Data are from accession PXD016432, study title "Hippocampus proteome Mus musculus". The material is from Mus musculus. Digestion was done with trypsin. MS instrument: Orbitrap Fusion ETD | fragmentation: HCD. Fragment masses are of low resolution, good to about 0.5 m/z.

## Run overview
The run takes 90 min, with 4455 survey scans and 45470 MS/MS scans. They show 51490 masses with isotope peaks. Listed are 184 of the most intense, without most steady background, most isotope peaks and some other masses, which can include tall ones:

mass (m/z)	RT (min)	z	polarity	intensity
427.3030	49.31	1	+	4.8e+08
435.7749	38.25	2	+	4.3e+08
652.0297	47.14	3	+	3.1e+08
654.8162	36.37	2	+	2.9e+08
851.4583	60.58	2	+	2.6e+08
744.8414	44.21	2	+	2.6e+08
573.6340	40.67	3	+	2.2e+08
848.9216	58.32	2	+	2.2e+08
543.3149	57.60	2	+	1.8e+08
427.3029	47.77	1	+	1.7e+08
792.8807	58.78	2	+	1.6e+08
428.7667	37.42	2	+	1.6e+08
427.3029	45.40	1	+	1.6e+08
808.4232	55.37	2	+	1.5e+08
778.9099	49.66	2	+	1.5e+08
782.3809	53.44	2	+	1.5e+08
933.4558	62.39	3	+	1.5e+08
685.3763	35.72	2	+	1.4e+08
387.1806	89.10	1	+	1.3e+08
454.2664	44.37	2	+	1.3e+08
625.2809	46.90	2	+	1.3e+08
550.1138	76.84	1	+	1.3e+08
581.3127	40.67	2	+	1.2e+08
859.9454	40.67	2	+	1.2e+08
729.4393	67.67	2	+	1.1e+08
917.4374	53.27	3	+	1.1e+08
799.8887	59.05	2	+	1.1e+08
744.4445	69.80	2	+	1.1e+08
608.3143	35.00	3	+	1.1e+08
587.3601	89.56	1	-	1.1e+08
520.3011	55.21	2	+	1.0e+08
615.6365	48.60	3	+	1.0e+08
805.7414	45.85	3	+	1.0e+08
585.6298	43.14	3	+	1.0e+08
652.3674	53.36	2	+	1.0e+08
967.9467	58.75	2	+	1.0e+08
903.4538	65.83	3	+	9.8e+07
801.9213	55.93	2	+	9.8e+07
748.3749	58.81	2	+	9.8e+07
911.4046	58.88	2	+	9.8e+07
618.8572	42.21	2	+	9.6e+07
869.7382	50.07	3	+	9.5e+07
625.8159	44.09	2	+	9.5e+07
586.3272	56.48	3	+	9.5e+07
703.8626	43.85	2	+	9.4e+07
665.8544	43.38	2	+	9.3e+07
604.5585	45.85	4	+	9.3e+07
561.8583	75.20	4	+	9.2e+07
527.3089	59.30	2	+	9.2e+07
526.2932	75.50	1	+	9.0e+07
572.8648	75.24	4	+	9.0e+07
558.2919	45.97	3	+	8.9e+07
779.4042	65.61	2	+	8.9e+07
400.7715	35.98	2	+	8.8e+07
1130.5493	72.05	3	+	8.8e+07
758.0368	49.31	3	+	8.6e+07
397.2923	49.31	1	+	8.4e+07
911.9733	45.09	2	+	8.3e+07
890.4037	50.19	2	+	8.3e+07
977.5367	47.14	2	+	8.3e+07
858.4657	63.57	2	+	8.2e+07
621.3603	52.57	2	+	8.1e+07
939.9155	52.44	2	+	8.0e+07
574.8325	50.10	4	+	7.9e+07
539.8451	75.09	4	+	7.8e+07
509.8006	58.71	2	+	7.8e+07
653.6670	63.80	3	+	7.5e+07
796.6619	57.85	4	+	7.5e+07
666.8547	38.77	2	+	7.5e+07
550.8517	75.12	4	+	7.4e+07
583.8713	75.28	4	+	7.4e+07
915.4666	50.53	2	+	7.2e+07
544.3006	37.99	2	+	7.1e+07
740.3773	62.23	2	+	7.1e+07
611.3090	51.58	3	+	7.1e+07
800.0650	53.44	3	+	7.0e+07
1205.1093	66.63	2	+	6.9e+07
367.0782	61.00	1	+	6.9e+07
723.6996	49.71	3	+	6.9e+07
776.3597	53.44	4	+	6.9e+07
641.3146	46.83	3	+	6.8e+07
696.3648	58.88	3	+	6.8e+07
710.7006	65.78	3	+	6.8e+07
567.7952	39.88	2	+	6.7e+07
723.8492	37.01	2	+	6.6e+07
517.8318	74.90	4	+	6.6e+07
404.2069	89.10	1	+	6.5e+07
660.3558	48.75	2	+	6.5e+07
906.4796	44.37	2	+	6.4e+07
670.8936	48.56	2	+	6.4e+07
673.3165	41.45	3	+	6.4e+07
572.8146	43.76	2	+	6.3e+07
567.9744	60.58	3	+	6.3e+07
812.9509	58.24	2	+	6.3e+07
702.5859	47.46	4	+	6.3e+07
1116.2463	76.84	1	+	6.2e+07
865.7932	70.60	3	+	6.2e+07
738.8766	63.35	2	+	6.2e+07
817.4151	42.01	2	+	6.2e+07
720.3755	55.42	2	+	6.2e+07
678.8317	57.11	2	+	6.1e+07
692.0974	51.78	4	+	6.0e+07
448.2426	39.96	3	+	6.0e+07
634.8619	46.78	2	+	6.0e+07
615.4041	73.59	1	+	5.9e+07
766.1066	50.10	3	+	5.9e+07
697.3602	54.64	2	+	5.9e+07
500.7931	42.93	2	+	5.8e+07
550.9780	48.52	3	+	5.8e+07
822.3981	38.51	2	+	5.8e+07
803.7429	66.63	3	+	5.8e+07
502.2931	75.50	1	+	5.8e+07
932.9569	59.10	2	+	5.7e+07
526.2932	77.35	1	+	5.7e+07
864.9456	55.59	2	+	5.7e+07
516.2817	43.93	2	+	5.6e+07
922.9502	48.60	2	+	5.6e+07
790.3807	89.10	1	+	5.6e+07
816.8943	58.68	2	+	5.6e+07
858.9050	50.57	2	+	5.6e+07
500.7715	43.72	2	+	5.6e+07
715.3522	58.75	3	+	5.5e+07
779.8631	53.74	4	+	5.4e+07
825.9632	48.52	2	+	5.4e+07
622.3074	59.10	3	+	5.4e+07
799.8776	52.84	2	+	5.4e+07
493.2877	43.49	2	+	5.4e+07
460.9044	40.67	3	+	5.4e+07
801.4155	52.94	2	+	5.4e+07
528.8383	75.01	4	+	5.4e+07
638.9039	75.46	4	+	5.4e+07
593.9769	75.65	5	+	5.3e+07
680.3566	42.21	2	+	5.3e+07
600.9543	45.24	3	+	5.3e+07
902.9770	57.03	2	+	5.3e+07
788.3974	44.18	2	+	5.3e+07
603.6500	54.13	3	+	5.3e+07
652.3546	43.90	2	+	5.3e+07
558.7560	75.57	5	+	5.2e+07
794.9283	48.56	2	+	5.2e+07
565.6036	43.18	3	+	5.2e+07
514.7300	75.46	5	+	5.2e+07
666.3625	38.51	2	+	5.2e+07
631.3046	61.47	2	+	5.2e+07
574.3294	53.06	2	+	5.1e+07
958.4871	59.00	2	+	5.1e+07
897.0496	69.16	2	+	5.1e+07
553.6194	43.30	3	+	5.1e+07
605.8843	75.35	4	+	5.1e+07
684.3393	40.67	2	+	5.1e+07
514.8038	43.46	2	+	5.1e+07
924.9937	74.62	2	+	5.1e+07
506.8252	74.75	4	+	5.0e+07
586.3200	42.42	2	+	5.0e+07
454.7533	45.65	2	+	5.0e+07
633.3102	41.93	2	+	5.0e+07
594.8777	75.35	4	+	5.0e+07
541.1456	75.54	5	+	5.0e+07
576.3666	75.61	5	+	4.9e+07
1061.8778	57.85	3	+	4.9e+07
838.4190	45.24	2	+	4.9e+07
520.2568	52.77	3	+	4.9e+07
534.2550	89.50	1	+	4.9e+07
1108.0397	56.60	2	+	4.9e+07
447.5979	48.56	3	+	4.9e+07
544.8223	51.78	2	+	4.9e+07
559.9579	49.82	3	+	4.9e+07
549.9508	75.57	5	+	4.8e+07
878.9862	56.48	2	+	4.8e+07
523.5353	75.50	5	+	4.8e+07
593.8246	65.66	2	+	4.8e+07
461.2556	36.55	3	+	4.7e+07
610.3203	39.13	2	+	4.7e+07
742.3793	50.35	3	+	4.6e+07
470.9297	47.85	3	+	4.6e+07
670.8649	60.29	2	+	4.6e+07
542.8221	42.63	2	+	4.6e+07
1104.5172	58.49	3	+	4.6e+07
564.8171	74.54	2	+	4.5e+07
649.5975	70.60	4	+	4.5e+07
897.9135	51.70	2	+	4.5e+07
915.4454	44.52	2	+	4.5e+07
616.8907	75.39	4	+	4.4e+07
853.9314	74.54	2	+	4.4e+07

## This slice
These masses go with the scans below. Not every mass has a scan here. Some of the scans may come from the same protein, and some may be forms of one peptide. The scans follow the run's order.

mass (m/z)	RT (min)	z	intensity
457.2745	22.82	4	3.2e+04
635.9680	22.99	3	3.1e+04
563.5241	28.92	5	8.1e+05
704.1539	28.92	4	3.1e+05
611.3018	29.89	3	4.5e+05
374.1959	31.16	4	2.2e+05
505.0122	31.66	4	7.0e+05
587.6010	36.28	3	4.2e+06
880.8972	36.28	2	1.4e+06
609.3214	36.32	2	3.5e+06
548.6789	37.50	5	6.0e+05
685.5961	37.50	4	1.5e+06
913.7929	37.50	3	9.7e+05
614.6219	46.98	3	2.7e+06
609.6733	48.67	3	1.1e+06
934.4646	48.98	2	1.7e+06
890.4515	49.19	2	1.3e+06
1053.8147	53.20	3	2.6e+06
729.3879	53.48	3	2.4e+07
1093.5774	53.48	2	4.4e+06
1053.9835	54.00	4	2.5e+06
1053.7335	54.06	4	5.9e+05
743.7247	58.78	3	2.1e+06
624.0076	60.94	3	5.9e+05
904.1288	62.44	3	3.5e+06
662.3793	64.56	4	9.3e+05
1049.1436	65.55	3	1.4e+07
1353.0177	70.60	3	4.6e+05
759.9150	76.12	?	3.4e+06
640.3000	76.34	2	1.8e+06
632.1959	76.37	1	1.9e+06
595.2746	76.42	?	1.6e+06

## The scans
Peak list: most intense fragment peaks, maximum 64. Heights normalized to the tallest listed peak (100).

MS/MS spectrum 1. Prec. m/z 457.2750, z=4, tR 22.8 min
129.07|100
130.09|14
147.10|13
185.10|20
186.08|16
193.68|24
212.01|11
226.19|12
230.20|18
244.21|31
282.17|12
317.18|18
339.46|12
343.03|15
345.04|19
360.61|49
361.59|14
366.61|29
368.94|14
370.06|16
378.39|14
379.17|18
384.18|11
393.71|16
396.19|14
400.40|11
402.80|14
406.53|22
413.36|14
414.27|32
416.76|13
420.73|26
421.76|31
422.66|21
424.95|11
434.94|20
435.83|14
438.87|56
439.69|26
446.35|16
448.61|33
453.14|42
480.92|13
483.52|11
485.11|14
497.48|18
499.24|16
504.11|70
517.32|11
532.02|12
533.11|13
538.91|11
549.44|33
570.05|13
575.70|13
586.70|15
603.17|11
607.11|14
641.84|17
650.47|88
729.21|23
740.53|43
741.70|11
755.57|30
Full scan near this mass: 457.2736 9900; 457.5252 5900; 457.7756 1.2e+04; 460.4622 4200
Top candidate: KSTPLSDTKKPSALKPK - 0.99
Fragment ions: 147.10 (y1), 244.21 (y2), 740.53 (y7), 434.94 (y8++), 549.44 (y10++), 607.11 (y11++), 650.47 (y12++), 755.57 (y14++), 504.11 (y14+++), 317.18 (b3), 414.27 (b4), 129.07 (y1-H2O), 226.19 (y2-H2O), 453.14 (precursor-H2O++++), 741.70 (y7 M+1)

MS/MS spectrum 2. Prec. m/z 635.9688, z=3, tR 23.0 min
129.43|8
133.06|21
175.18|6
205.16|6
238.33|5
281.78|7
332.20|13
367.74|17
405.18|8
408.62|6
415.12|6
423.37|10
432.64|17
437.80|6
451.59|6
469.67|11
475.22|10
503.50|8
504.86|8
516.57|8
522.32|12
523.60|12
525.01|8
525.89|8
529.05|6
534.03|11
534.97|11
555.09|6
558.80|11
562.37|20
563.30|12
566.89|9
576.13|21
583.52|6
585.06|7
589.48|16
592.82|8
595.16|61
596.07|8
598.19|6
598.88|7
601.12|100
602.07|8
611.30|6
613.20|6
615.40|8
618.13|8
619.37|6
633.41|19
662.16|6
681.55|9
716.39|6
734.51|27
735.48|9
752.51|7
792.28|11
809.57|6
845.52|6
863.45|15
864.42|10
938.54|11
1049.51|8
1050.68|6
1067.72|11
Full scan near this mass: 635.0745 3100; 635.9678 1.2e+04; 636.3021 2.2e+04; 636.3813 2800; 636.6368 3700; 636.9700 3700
Top candidate: unidentified

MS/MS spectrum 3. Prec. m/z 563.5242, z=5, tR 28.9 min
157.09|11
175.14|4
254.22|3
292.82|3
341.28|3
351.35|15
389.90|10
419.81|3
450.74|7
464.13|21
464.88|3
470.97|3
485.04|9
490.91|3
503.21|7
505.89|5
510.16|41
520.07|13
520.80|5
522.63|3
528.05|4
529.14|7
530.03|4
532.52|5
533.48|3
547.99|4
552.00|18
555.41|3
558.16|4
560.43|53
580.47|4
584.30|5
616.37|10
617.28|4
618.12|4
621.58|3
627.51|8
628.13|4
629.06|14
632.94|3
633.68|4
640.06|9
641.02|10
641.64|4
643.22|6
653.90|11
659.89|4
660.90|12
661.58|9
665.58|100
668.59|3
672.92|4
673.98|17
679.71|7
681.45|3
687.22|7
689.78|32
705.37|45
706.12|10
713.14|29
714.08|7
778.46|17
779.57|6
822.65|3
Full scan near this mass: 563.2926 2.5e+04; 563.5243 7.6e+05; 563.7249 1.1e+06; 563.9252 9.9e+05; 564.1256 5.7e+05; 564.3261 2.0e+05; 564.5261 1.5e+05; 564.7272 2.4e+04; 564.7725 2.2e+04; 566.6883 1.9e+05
Top candidate: RPPPPRPVAPPARPAPPQRPPPPSGAR - 0.99
Fragment ions: 175.14 (y1), 584.30 (y6), 681.45 (y7), 778.46 (y8), 389.90 (y8++), 629.06 (y12++), 713.14 (y14++), 616.37 (y18+++), 640.06 (y19+++), 705.37 (y21+++), 254.22 (b2), 485.04 (b9++), 464.13 (b13+++), 520.07 (b15+++), 157.09 (y1-H2O), 351.35 (b3 or b6++)

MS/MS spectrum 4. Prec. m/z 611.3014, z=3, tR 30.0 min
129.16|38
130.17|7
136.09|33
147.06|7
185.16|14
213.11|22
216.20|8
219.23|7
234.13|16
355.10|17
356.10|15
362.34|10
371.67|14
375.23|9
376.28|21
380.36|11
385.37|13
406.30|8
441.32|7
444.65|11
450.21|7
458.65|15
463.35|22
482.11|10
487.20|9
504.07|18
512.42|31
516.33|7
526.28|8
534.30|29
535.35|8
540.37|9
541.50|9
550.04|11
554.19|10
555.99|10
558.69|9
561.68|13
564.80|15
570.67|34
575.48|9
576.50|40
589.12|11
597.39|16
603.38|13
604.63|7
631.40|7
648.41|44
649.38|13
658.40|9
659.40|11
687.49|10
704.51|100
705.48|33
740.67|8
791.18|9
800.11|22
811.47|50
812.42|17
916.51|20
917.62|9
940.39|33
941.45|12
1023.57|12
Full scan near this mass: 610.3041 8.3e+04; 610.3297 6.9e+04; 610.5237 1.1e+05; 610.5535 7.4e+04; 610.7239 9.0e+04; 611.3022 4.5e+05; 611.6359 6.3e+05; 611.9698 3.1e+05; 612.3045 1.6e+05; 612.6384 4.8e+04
Top candidate: unknown

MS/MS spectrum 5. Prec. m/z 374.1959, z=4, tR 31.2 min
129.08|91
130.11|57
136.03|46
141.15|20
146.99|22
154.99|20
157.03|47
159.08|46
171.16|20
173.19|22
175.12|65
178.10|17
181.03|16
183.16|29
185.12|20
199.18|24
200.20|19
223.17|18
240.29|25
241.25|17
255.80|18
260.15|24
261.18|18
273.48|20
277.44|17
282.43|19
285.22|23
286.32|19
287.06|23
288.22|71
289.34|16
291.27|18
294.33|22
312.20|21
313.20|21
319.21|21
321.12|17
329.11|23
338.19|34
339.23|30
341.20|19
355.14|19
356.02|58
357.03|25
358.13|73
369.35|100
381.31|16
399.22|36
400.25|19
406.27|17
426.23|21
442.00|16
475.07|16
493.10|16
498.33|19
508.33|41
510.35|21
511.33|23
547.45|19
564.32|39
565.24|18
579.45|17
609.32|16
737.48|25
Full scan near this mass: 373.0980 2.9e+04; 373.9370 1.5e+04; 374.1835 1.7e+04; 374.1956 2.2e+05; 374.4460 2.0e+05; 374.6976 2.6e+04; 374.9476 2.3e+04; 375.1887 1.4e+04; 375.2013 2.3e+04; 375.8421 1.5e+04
Top candidate: unassigned

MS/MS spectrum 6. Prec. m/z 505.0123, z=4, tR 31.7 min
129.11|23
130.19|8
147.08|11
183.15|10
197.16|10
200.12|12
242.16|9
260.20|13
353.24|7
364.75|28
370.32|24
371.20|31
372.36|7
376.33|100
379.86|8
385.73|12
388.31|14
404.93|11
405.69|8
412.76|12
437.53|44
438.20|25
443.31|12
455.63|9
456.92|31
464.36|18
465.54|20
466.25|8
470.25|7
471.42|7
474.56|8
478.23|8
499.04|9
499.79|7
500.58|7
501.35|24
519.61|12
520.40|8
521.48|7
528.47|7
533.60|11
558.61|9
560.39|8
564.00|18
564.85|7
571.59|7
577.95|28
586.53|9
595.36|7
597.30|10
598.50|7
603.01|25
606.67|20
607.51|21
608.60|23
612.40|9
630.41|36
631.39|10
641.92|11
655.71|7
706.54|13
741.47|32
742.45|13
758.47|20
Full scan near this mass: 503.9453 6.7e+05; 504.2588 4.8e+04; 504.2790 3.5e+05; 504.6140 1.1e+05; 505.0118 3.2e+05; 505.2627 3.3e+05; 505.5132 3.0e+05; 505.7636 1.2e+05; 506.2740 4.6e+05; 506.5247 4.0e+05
Top candidate: AQKDEEKM[Carbamidomethyl]EIQEIQLK - 0.45 / AQKDEE[Carbamidomethyl]KMEIQEIQLK - 0.05 / AQKDE[Carbamidomethyl]EKMEIQEIQLK - 0.05 / AQKDEEKME[Carbamidomethyl]IQEIQLK - 0.05 / other - 0.40
Fragment ions for the leading candidate: 147.08 (y1), 260.20 (y2), 388.31 (y3), 501.35 (y4), 630.41 (y5), 758.47 (y6), 379.86 (y6++), 200.12 (b2), 443.31 (b4), 129.11 (y1-H2O), 242.16 (y2-H2O), 371.20 (y3-NH3), 612.40 (y5-H2O), 741.47 (y6-NH3), 372.36 (y3-NH3 M+1), 631.39 (y5 M+1), 742.45 (y6-NH3 M+1)

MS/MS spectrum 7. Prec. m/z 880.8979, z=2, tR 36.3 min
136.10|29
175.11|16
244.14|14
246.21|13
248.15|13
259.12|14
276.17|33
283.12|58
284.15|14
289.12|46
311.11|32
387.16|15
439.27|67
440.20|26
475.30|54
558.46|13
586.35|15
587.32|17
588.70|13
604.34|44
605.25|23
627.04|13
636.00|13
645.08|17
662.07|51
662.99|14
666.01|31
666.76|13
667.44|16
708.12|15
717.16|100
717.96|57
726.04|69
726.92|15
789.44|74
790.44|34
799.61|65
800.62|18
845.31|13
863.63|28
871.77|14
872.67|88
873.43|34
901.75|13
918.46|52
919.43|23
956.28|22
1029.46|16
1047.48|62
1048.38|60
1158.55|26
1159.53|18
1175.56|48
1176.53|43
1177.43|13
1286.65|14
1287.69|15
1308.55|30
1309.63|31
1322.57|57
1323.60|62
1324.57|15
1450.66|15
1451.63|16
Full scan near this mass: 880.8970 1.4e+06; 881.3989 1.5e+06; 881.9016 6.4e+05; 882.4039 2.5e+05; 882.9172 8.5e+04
Top candidate: YFQFQEEGKEGENR - 0.99
Fragment ions: 175.11 (y1), 289.12 (y2), 475.30 (y4), 604.34 (y5), 789.44 (y7), 918.46 (y8), 1047.48 (y9), 1175.56 (y10), 1322.57 (y11), 662.07 (y11++), 1450.66 (y12), 726.04 (y12++), 799.61 (y13++), 311.11 (b2), 439.27 (b3), 586.35 (b4), 1029.46 (b8), 1286.65 (b10), 587.32 (y5-NH3), 1158.55 (y10-NH3), 283.12 (a2), 871.77 (precursor-H2O++), 440.20 (b3 M+1), 605.25 (y5 M+1), 790.44 (y7 M+1), 919.43 (y8 M+1), 1159.53 (y10-NH3 M+1), 1176.53 (y10 M+1), 1451.63 (y12 M+1)

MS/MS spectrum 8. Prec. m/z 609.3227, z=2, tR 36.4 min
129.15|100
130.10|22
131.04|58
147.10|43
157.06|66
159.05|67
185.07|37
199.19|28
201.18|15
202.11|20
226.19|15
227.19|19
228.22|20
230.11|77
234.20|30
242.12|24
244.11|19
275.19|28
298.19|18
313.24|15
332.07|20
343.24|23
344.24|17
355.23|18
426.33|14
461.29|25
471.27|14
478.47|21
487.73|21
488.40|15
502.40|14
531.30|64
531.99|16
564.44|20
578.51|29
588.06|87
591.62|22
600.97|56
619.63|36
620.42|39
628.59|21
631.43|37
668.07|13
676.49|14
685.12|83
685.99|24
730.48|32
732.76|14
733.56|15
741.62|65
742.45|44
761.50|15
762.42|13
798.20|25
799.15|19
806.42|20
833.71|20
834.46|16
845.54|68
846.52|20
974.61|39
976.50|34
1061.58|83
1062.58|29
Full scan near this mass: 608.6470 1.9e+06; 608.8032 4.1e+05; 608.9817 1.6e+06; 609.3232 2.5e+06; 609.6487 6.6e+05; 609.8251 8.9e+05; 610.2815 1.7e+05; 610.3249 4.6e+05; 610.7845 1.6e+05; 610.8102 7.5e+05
Top candidate: [Carbamyl]-LSEDVEQVKK - 0.80 / other - 0.20
Fragment ions: 147.10 (y1), 275.19 (y2), 502.40 (y4), 631.43 (y5), 730.48 (y6), 845.54 (y7), 974.61 (y8), 1061.58 (y9), 531.30 (y9++), 157.06 (b1), 244.11 (b2), 226.19 (b2-H2O), 355.23 (b3-H2O), 129.15 (a1), 846.52 (y7 M+1), 1062.58 (y9 M+1)

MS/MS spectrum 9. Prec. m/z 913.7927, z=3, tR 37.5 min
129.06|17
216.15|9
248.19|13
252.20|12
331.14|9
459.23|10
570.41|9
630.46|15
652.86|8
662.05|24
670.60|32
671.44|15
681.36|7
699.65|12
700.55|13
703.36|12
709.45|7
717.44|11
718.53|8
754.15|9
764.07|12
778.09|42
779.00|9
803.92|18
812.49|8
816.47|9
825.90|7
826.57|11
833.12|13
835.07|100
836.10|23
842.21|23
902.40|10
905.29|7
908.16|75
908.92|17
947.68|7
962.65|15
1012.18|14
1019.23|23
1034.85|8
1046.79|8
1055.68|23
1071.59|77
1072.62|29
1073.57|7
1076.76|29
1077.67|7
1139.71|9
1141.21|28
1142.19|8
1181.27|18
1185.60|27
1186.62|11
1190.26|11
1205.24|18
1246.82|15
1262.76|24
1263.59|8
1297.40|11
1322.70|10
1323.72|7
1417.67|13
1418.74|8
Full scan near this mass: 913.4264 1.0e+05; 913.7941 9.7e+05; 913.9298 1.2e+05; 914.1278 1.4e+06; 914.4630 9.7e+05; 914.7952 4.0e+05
Top candidate: SKDKEDLVC[Carbamidomethyl]SAALHNPQESPATLTK - 0.99
Fragment ions: 248.19 (y2), 630.46 (y6), 717.44 (y7), 1071.59 (y10), 1185.60 (y11), 1322.70 (y12), 662.05 (y12++), 754.15 (y14++), 833.12 (y16++), 962.65 (y18++), 1019.23 (y19++), 1076.76 (y20++), 1141.21 (y21++), 1205.24 (y22++), 803.92 (y22+++), 1262.76 (y23++), 842.21 (y23+++), 216.15 (b2), 331.14 (b3), 459.23 (b4), 703.36 (b6), 816.47 (b7), 1417.67 (b13), 778.09 (b14++), 835.07 (b15++), 947.68 (b17++), 1012.18 (b18++), 1055.68 (b19++), 1139.71 (b21++), 1190.26 (b22++), 1246.82 (b23++), 1297.40 (b24++), 129.06 (y1-H2O), 570.41 (b5-H2O), 1181.27 (b22-H2O++), 700.55 (b13-H2O++ or y7-NH3), 908.16 (precursor-H2O+++), 1072.62 (y10 M+1), 1186.62 (y11 M+1), 1323.72 (y12 M+1), 1418.74 (b13 M+1)

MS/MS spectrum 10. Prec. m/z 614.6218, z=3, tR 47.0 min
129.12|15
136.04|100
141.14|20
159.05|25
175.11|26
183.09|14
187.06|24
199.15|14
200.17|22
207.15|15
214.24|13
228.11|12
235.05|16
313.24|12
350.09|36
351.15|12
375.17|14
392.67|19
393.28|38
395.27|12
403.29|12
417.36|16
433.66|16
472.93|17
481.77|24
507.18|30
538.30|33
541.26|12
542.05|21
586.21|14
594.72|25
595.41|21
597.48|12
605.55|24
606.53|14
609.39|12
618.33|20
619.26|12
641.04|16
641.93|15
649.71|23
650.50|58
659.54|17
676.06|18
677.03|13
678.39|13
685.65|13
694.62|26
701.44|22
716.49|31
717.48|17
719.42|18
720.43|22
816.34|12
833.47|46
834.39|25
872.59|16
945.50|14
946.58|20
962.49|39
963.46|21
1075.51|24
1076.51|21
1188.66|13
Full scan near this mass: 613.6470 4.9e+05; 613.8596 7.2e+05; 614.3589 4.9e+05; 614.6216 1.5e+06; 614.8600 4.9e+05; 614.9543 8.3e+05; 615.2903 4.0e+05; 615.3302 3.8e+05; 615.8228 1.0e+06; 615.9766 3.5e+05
Top candidate: no confident match

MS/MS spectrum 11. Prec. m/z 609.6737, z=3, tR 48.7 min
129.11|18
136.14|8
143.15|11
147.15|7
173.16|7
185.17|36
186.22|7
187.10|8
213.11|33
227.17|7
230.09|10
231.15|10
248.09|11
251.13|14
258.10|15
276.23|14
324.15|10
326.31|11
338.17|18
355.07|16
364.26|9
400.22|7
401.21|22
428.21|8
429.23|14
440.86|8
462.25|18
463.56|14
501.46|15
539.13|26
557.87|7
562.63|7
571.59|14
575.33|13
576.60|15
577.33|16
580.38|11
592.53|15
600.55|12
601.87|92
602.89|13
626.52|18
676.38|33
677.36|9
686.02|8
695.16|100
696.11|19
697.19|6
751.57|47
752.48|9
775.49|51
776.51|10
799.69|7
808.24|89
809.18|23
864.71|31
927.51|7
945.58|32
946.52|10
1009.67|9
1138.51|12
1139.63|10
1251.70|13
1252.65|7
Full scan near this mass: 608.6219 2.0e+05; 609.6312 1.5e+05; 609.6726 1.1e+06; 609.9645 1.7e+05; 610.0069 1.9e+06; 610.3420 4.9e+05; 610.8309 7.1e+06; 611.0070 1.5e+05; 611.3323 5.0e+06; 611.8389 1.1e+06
Top candidate: VLLLHLEEGKDLEYR - 0.99
Fragment ions: 338.17 (y2), 580.38 (y4), 440.86 (y7++), 1138.51 (y9), 1251.70 (y10), 626.52 (y10++), 751.57 (y12++), 501.46 (y12+++), 808.24 (y13++), 539.13 (y13+++), 864.71 (y14++), 213.11 (b2), 326.31 (b3), 686.02 (y11-H2O++), 557.87 (b10-H2O++), 185.17 (a2), 576.60 (b5 or y14+++), 695.16 (y5 or y11++), 136.14 (Imm-Y), 1139.63 (y9 M+1), 1252.65 (y10 M+1)

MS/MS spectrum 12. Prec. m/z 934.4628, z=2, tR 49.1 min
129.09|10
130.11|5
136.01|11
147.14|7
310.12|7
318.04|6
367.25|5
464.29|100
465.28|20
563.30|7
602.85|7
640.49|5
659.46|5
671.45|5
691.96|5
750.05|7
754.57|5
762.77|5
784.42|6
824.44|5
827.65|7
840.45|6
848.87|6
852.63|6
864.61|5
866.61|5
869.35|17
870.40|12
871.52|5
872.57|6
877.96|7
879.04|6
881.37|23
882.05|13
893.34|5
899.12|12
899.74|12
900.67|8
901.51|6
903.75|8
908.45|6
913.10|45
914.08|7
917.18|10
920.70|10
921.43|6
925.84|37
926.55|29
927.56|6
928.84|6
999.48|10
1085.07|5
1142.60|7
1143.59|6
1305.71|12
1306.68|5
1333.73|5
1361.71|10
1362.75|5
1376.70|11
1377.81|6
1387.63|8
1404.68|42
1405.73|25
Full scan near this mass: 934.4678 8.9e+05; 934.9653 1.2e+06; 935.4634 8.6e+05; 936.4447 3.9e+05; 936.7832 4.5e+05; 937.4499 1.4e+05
Top candidate: [Carbamyl]-AGRVDLVDESGYVPGYK - 0.50 / other - 0.50
Fragment ions: 147.14 (y1), 367.25 (y3), 464.29 (y4), 563.30 (y5), 870.40 (y8), 999.48 (y9), 848.87 (y15++), 869.35 (b8), 1142.60 (b11), 1305.71 (b12), 1404.68 (b13), 129.09 (y1-H2O), 1387.63 (b13-NH3), 1376.70 (a13), 925.84 (precursor-H2O++), 136.01 (Imm-Y), 465.28 (y4 M+1), 871.52 (y8 M+1), 1143.59 (b11 M+1), 1306.68 (b12 M+1), 1405.73 (b13 M+1)

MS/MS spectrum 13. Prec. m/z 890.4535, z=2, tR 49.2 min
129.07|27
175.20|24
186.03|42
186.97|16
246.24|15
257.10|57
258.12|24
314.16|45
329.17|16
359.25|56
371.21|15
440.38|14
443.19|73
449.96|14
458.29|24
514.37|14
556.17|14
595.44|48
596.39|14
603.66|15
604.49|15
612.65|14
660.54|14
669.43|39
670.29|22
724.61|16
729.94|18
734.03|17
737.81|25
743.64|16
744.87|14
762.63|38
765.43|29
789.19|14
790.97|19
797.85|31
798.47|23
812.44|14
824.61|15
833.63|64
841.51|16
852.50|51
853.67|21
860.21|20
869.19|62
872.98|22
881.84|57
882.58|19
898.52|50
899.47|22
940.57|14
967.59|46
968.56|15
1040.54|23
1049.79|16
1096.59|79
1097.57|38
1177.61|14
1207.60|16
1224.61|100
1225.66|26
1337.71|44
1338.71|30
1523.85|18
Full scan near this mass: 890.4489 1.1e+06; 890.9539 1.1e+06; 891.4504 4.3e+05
Top candidate: [Carbamyl]-AAAGELQEDSGLHVLAR - 0.90
Fragment ions: 175.20 (y1), 246.24 (y2), 359.25 (y3), 458.29 (y4), 595.44 (y5), 765.43 (y7), 852.50 (y8), 967.59 (y9), 1096.59 (y10), 1224.61 (y11), 1337.71 (y12), 669.43 (y12++), 734.03 (y13++), 1523.85 (y14), 762.63 (y14++), 797.85 (y15++), 833.63 (y16++), 186.03 (b2), 257.10 (b3), 314.16 (b4), 443.19 (b5), 556.17 (b6), 440.38 (y4-H2O), 1207.60 (y11-NH3), 660.54 (y12-H2O++), 824.61 (y16-H2O++), 881.84 (precursor-H2O++), 596.39 (y5 M+1), 853.67 (y8 M+1), 968.56 (y9 M+1), 1097.57 (y10 M+1), 1225.66 (y11 M+1), 1338.71 (y12 M+1)

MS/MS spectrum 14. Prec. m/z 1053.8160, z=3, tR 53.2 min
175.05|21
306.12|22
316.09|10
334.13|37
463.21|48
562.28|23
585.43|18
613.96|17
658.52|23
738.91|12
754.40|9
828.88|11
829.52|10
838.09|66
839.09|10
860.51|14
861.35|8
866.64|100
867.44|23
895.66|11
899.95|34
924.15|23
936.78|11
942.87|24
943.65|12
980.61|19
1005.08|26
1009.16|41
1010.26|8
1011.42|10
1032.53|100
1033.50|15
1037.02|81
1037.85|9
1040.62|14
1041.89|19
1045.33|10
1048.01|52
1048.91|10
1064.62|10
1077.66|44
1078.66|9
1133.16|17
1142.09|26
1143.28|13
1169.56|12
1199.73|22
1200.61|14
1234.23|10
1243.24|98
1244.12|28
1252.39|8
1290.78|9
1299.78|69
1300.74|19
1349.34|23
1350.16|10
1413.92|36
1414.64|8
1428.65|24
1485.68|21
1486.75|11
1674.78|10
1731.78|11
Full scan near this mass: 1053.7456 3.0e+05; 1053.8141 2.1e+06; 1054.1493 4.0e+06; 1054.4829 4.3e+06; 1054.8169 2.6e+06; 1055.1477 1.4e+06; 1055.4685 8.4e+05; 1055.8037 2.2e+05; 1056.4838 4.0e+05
Top candidate: no confident match

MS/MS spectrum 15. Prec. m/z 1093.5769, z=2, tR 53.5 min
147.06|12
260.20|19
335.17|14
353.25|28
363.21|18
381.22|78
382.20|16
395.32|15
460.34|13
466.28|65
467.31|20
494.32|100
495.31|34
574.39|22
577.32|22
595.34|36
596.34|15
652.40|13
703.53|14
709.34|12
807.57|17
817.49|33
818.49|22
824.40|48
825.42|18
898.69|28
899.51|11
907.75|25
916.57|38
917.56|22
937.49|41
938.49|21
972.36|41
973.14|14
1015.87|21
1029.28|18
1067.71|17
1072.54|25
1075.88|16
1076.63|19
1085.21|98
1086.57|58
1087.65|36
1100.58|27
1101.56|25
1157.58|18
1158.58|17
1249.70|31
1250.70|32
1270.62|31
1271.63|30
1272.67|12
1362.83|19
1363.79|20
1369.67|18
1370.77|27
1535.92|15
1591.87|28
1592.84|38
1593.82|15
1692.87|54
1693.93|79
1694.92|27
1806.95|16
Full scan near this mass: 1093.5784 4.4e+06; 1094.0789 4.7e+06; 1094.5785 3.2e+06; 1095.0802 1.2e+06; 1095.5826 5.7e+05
Top candidate: VGSHITGGDIYGIVNENSLIK - 0.99
Fragment ions: 147.06 (y1), 260.20 (y2), 460.34 (y4), 574.39 (y5), 703.53 (y6), 817.49 (y7), 916.57 (y8), 1086.57 (y10), 1249.70 (y11), 1362.83 (y12), 1591.87 (y15), 1692.87 (y16), 972.36 (y18++), 1015.87 (y19++), 381.22 (b4), 494.32 (b5), 595.34 (b6), 652.40 (b7), 709.34 (b8), 824.40 (b9), 937.49 (b10), 1100.58 (b11), 1157.58 (b12), 1270.62 (b13), 1369.67 (b14), 907.75 (b18++), 363.21 (b4-H2O), 577.32 (b6-H2O), 353.25 (a4), 466.28 (a5), 1072.54 (a11), 382.20 (b4 M+1), 495.31 (b5 M+1), 596.34 (b6 M+1), 818.49 (y7 M+1), 825.42 (b9 M+1), 917.56 (y8 M+1), 938.49 (b10 M+1), 1087.65 (y10 M+1), 1271.63 (b13 M+1), 1363.79 (y12 M+1)

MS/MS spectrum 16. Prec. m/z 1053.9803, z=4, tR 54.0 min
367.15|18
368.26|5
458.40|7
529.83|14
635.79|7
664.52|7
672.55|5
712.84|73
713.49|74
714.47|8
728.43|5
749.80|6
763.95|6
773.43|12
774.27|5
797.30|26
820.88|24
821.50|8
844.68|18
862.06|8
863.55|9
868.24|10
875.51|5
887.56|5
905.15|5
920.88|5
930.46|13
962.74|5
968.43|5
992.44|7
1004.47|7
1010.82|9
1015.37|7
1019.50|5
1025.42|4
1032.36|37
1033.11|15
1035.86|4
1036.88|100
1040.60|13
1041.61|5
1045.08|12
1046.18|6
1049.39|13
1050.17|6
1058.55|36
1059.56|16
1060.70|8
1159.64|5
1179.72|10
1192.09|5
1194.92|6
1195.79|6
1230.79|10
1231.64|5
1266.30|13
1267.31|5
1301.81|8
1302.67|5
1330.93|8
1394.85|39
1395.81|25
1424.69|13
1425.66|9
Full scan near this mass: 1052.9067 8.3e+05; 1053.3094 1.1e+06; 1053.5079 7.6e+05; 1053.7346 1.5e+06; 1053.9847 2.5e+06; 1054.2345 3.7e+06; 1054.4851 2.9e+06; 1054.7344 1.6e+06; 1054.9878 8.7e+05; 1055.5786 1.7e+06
Top candidate: RVDIDEFDEN[Deamidated]KFVDEHEEAAAAAGEPGPDPC[Carbamidomethyl]EVDGLLR - 0.35 / RVDIDEFDENKFVDEHEEAAAAAGEPGPDPC[Carbamidomethyl]EVDGLLR via the M+1 peak - 0.20 / other - 0.45
Fragment ions for the leading candidate: 458.40 (y4), 672.55 (y6), 1058.55 (y9), 529.83 (y9++), 635.79 (y11++), 664.52 (y12++), 1424.69 (y13), 712.84 (y13++), 1032.36 (y29+++), 728.43 (b6), 875.51 (b7), 1330.93 (b24++), 1394.85 (b25++), 930.46 (b25+++), 1040.60 (y9-H2O), 1041.61 (y9-H2O M+1), 1059.56 (y9 M+1), 1425.66 (y13 M+1)

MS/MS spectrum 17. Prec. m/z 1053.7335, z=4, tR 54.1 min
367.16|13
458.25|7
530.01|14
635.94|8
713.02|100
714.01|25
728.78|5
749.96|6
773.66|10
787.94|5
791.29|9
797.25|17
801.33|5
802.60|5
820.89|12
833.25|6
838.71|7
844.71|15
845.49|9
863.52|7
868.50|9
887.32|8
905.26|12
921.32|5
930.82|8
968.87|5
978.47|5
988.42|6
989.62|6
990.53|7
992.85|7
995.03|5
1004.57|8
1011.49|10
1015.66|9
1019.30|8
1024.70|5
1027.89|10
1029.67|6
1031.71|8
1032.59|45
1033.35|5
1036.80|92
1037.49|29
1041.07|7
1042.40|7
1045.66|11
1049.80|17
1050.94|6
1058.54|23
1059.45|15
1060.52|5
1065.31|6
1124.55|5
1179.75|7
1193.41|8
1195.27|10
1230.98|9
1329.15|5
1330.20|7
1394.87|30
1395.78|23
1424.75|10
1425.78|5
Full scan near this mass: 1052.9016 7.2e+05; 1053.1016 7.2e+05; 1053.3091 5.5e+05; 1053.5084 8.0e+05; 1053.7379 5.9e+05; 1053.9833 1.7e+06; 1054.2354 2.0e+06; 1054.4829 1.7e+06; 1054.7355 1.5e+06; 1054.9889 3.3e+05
Top candidate: RVDIDEFDENKFVDEHEEAAAAAGEPGPDPC[Carbamidomethyl]EVDGLLR - 0.99
Fragment ions: 458.25 (y4), 801.33 (y7), 1058.54 (y9), 530.01 (y9++), 635.94 (y11++), 1424.75 (y13), 713.02 (y13++), 990.53 (b8), 995.03 (b16++), 773.66 (b19+++), 1195.27 (b20++), 797.25 (b20+++), 1230.98 (b21++), 820.89 (b21+++), 844.71 (b22+++), 1330.20 (b24++), 887.32 (b24+++), 1394.87 (b25++), 1059.45 (y9 M+1), 1425.78 (y13 M+1)

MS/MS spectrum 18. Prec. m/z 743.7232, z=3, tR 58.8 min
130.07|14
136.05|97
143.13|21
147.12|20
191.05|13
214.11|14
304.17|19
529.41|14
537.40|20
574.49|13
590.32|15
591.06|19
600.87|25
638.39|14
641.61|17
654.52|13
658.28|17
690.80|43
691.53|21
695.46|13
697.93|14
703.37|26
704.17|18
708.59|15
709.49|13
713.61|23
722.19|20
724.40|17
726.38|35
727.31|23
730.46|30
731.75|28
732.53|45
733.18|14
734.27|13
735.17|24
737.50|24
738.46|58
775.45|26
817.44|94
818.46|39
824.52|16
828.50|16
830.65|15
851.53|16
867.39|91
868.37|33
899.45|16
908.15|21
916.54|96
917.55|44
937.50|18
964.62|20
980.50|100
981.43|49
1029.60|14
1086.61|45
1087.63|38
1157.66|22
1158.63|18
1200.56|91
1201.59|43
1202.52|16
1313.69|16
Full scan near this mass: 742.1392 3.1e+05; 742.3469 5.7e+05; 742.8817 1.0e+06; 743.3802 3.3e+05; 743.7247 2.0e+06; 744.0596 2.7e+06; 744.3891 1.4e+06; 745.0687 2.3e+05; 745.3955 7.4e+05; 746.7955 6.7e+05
Top candidate: [Carbamyl]-VGSHITGGDIYGIVNENSLIK - 0.40 / other - 0.60
Fragment ions: 147.12 (y1), 574.49 (y5), 703.37 (y6), 817.44 (y7), 916.54 (y8), 1029.60 (y9), 1086.61 (y10), 143.13 (b1), 537.40 (b5), 638.39 (b6), 695.46 (b7), 867.39 (b9), 980.50 (b10), 1200.56 (b12), 600.87 (b12++), 1313.69 (b13), 828.50 (b16++), 130.07 (y1-NH3), 899.45 (y8-NH3), 697.93 (b14-H2O++), 724.40 (a8), 136.05 (Imm-Y), 818.46 (y7 M+1), 868.37 (b9 M+1), 917.55 (y8 M+1), 981.43 (b10 M+1), 1087.63 (y10 M+1), 1201.59 (b12 M+1)

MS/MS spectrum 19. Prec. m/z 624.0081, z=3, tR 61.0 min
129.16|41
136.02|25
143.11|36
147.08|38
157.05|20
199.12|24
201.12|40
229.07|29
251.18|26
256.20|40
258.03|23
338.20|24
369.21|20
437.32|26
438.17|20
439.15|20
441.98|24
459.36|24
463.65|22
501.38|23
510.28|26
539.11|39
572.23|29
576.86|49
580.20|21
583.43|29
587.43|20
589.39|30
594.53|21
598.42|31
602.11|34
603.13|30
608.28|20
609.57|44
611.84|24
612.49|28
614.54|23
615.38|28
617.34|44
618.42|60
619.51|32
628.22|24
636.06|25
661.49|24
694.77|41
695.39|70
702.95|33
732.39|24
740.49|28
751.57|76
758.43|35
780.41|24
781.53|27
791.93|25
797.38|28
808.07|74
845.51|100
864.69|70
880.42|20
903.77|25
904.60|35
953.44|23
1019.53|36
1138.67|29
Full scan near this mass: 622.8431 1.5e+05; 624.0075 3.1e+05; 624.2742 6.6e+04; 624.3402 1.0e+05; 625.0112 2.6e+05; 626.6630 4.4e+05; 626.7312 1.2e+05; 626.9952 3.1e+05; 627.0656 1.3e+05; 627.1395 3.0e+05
Compared with scan 11, this peptide measures about 43.00 Da heavier. Shared peaks include that scan's y2, y4, y9, y12++, y12+++, y13++, y13+++ and y14++. Moved by the same mass: that scan's b2 to 256.20, b3 to 369.21.
Top candidate: [Carbamyl]-VLLLHLEEGKDLEYR - 0.90
Fragment ions: 338.20 (y2), 580.20 (y4), 695.39 (y5), 880.42 (y7), 1138.67 (y9), 694.77 (y11++), 751.57 (y12++), 501.38 (y12+++), 808.07 (y13++), 539.11 (y13+++), 864.69 (y14++), 576.86 (y14+++), 143.11 (b1), 256.20 (b2), 369.21 (b3), 732.39 (b6), 157.05 (y1-H2O), 618.42 (precursor-H2O+++), 136.02 (Imm-Y)

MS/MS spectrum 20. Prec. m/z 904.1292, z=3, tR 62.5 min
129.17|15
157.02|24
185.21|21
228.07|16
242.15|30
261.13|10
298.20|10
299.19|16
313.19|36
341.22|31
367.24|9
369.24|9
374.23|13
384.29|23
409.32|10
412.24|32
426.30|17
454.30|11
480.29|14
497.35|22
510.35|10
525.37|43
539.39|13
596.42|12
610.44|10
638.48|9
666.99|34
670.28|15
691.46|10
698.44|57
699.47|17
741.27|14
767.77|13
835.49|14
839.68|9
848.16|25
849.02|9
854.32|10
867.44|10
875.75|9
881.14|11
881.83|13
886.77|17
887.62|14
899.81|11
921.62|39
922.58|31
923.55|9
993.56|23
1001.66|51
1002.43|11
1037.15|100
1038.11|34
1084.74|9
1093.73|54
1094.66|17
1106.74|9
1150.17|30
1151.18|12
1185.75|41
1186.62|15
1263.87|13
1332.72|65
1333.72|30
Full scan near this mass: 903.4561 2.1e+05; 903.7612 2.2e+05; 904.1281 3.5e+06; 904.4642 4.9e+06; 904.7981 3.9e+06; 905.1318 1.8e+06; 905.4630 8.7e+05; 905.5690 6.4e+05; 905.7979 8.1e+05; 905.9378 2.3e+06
Top candidate: ALGVALLAC[Carbamidomethyl]FC[Carbamidomethyl]SDPELASHPQVLNK - 0.99
Fragment ions: 261.13 (y2), 374.23 (y3), 698.44 (y6), 835.49 (y7), 993.56 (y9), 1106.74 (y10), 1332.72 (y12), 666.99 (y12++), 848.16 (y15++), 921.62 (y16++), 1001.66 (y17++), 1037.15 (y18++), 1093.73 (y19++), 1150.17 (y20++), 1185.75 (y21++), 1263.87 (y23++), 185.21 (b2), 242.15 (b3), 341.22 (b4), 412.24 (b5), 525.37 (b6), 638.48 (b7), 129.17 (y1-H2O), 691.46 (b8-H2O), 313.19 (a4), 384.29 (a5), 610.44 (a7), 497.35 (a6 or y9++), 699.47 (y6 M+1), 1333.72 (y12 M+1)

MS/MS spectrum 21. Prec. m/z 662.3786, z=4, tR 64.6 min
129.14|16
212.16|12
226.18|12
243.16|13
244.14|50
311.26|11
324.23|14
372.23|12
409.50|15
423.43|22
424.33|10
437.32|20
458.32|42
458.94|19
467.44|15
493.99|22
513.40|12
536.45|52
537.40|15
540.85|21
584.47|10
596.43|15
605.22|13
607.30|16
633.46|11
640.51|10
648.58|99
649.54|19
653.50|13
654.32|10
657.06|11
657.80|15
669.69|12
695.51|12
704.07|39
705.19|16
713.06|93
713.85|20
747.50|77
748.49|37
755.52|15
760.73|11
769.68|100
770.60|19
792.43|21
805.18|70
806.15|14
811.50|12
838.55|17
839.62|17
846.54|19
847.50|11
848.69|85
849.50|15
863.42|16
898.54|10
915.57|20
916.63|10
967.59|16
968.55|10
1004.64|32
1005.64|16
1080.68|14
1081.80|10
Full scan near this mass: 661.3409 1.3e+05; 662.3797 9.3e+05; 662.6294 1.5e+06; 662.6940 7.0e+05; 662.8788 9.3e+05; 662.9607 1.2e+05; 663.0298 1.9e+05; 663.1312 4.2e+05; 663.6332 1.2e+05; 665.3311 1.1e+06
Top candidate: VPLLLPNVSALESQIEM[Carbamidomethyl]GNIVKPK - 0.35 / other - 0.65
Fragment ions: 244.14 (y2), 372.23 (y3), 584.47 (y5), 755.52 (y7), 423.43 (b4), 536.45 (b5), 633.46 (b6), 747.50 (b7), 846.54 (b8), 1004.64 (b10), 129.14 (y1-H2O), 226.18 (y2-H2O), 915.57 (b9-H2O), 537.40 (b5 M+1), 748.49 (b7 M+1), 847.50 (b8 M+1), 916.63 (b9-H2O M+1), 1005.64 (b10 M+1)

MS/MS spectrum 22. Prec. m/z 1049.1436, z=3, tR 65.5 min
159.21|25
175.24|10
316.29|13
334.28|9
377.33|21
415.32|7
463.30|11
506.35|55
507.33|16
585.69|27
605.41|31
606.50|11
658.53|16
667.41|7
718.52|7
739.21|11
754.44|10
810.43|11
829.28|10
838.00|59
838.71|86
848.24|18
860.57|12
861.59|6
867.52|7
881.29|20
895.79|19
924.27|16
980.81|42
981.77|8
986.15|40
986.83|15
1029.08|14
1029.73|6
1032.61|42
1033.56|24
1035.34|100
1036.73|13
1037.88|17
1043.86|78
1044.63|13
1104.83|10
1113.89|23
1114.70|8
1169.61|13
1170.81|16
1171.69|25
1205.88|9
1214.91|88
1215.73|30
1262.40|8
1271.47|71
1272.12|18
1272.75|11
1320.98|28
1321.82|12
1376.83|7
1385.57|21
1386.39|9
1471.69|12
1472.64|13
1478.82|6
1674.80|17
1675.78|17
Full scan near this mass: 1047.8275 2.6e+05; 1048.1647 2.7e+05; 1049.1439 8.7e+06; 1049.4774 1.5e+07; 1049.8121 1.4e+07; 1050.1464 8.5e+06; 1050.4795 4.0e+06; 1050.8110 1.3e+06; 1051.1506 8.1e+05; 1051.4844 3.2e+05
Top candidate: [Carbamyl]-FWEVISDEHGIDPTGSYHGDSDLQLER - 0.80 / other - 0.20
Fragment ions: 175.24 (y1), 658.53 (y5), 860.57 (y7), 1032.61 (y9), 1169.61 (y10), 585.69 (y10++), 739.21 (y13++), 1674.80 (y15), 838.00 (y15++), 895.79 (y16++), 980.81 (y18++), 1113.89 (y20++), 1214.91 (y22++), 810.43 (y22+++), 1271.47 (y23++), 1320.98 (y24++), 1385.57 (y25++), 986.15 (y26+++), 377.33 (b2), 506.35 (b3), 605.41 (b4), 718.52 (b5), 1471.69 (b12), 1104.83 (y20-H2O++), 1205.88 (y22-H2O++), 1262.40 (y23-H2O++), 159.21 (Imm-W), 507.33 (b3 M+1), 606.50 (b4 M+1), 861.59 (y7 M+1), 1033.56 (y9 M+1), 1472.64 (b12 M+1), 1675.78 (y15 M+1)

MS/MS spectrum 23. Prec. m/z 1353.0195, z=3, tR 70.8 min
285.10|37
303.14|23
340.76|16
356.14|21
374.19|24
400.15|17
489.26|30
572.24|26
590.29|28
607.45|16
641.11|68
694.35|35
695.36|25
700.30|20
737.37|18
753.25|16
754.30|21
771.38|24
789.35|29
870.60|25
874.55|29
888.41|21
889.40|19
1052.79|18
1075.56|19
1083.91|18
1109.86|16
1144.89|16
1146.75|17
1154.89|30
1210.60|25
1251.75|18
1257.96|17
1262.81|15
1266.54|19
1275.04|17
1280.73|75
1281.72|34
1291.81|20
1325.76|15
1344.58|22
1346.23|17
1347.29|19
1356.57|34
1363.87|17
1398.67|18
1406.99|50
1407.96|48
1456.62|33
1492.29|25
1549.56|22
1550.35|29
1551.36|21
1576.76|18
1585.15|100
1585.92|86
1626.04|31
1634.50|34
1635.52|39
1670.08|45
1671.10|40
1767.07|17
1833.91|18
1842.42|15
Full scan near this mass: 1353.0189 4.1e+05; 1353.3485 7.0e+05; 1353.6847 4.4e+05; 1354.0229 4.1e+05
Top candidate: SGSAADTQAVADAVTYQLGFHSIELN[Deamidated]EPPLVHTAASLFK - 0.60 / SGSAADTQAVADAVTYQLGFHSIELNEPPLVHTAASLFK via the M+1 peak - 0.15 / SGSAADTQAVADAVTYQ[Deamidated]LGFHSIELNEPPLVHTAASLFK - 0.05 / other - 0.20
Fragment ions for the leading candidate: 737.37 (y7), 874.55 (y8), 1280.73 (y12), 641.11 (y12++), 1767.07 (y16), 1052.79 (y19++), 1154.89 (y21++), 1275.04 (y23++), 1356.57 (y24++), 1406.99 (y25++), 1456.62 (y26++), 1492.29 (y27++), 1585.15 (y29++), 1670.08 (y31++), 1842.42 (y34++), 303.14 (b4), 374.19 (b5), 489.26 (b6), 590.29 (b7), 789.35 (b9), 888.41 (b10), 1210.60 (b24++), 1262.81 (y12-H2O), 1626.04 (y30-H2O++), 285.10 (b4-H2O), 356.14 (b5-H2O), 572.24 (b7-H2O), 700.30 (b8-H2O), 771.38 (b9-H2O), 1347.29 (precursor-H2O+++), 1281.72 (y12 M+1)

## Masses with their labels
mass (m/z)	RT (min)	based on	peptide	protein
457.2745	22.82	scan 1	KSTPLSDTKKPSALKPK	Map1b
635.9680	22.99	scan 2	unassigned	-
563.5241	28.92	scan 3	RPPPPRPVAPPARPAPPQRPPPPSGAR	Synj1
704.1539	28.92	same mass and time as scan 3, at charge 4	RPPPPRPVAPPARPAPPQRPPPPSGAR	Synj1
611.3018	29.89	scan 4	unassigned	-
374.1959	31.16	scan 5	unassigned	-
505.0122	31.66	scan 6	AQKDEEKM[Carbamidomethyl]EIQEIQLK (only a guess)	Tpm1, if the peptide is right
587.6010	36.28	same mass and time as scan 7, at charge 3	YFQFQEEGKEGENR	Arpc2
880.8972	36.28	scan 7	YFQFQEEGKEGENR	Arpc2
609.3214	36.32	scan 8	[Carbamyl]-LSEDVEQVKK (uncertain)	Stx1b, if the peptide is right
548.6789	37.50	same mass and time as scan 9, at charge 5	SKDKEDLVC[Carbamidomethyl]SAALHNPQESPATLTK	Rtn4
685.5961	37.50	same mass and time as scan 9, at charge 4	SKDKEDLVC[Carbamidomethyl]SAALHNPQESPATLTK	Rtn4
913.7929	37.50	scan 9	SKDKEDLVC[Carbamidomethyl]SAALHNPQESPATLTK	Rtn4
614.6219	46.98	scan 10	unassigned	-
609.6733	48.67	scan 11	VLLLHLEEGKDLEYR	Myo5a
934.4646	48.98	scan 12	[Carbamyl]-AGRVDLVDESGYVPGYK (only a guess)	Tppp, if the peptide is right
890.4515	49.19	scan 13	[Carbamyl]-AAAGELQEDSGLHVLAR	a variant or close relative of Efhd2
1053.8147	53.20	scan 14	unassigned	-
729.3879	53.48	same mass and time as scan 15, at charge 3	VGSHITGGDIYGIVNENSLIK	Atp6v1a
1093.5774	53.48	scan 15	VGSHITGGDIYGIVNENSLIK	Atp6v1a
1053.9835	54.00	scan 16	RVDIDEFDEN[Deamidated]KFVDEHEEAAAAAGEPGPDPC[Carbamidomethyl]EVDGLLR (only a guess)	Arpc5l, if the peptide is right
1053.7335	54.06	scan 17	RVDIDEFDENKFVDEHEEAAAAAGEPGPDPC[Carbamidomethyl]EVDGLLR	Arpc5l
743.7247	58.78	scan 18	[Carbamyl]-VGSHITGGDIYGIVNENSLIK (only a guess)	Atp6v1a, if the peptide is right
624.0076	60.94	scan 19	[Carbamyl]-VLLLHLEEGKDLEYR	Myo5a
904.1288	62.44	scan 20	ALGVALLAC[Carbamidomethyl]FC[Carbamidomethyl]SDPELASHPQVLNK	Ncdn
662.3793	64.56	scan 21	VPLLLPNVSALESQIEM[Carbamidomethyl]GNIVKPK (only a guess)	Rtn4, if the peptide is right
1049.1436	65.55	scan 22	[Carbamyl]-FWEVISDEHGIDPTGSYHGDSDLQLER (uncertain)	Tubb2a (or a close relative), if the peptide is right
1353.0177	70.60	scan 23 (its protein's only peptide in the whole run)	SGSAADTQAVADAVTYQLGFHSIELN[Deamidated]EPPLVHTAASLFK (uncertain)	Psmb6, if the peptide is right (rests on one peptide)
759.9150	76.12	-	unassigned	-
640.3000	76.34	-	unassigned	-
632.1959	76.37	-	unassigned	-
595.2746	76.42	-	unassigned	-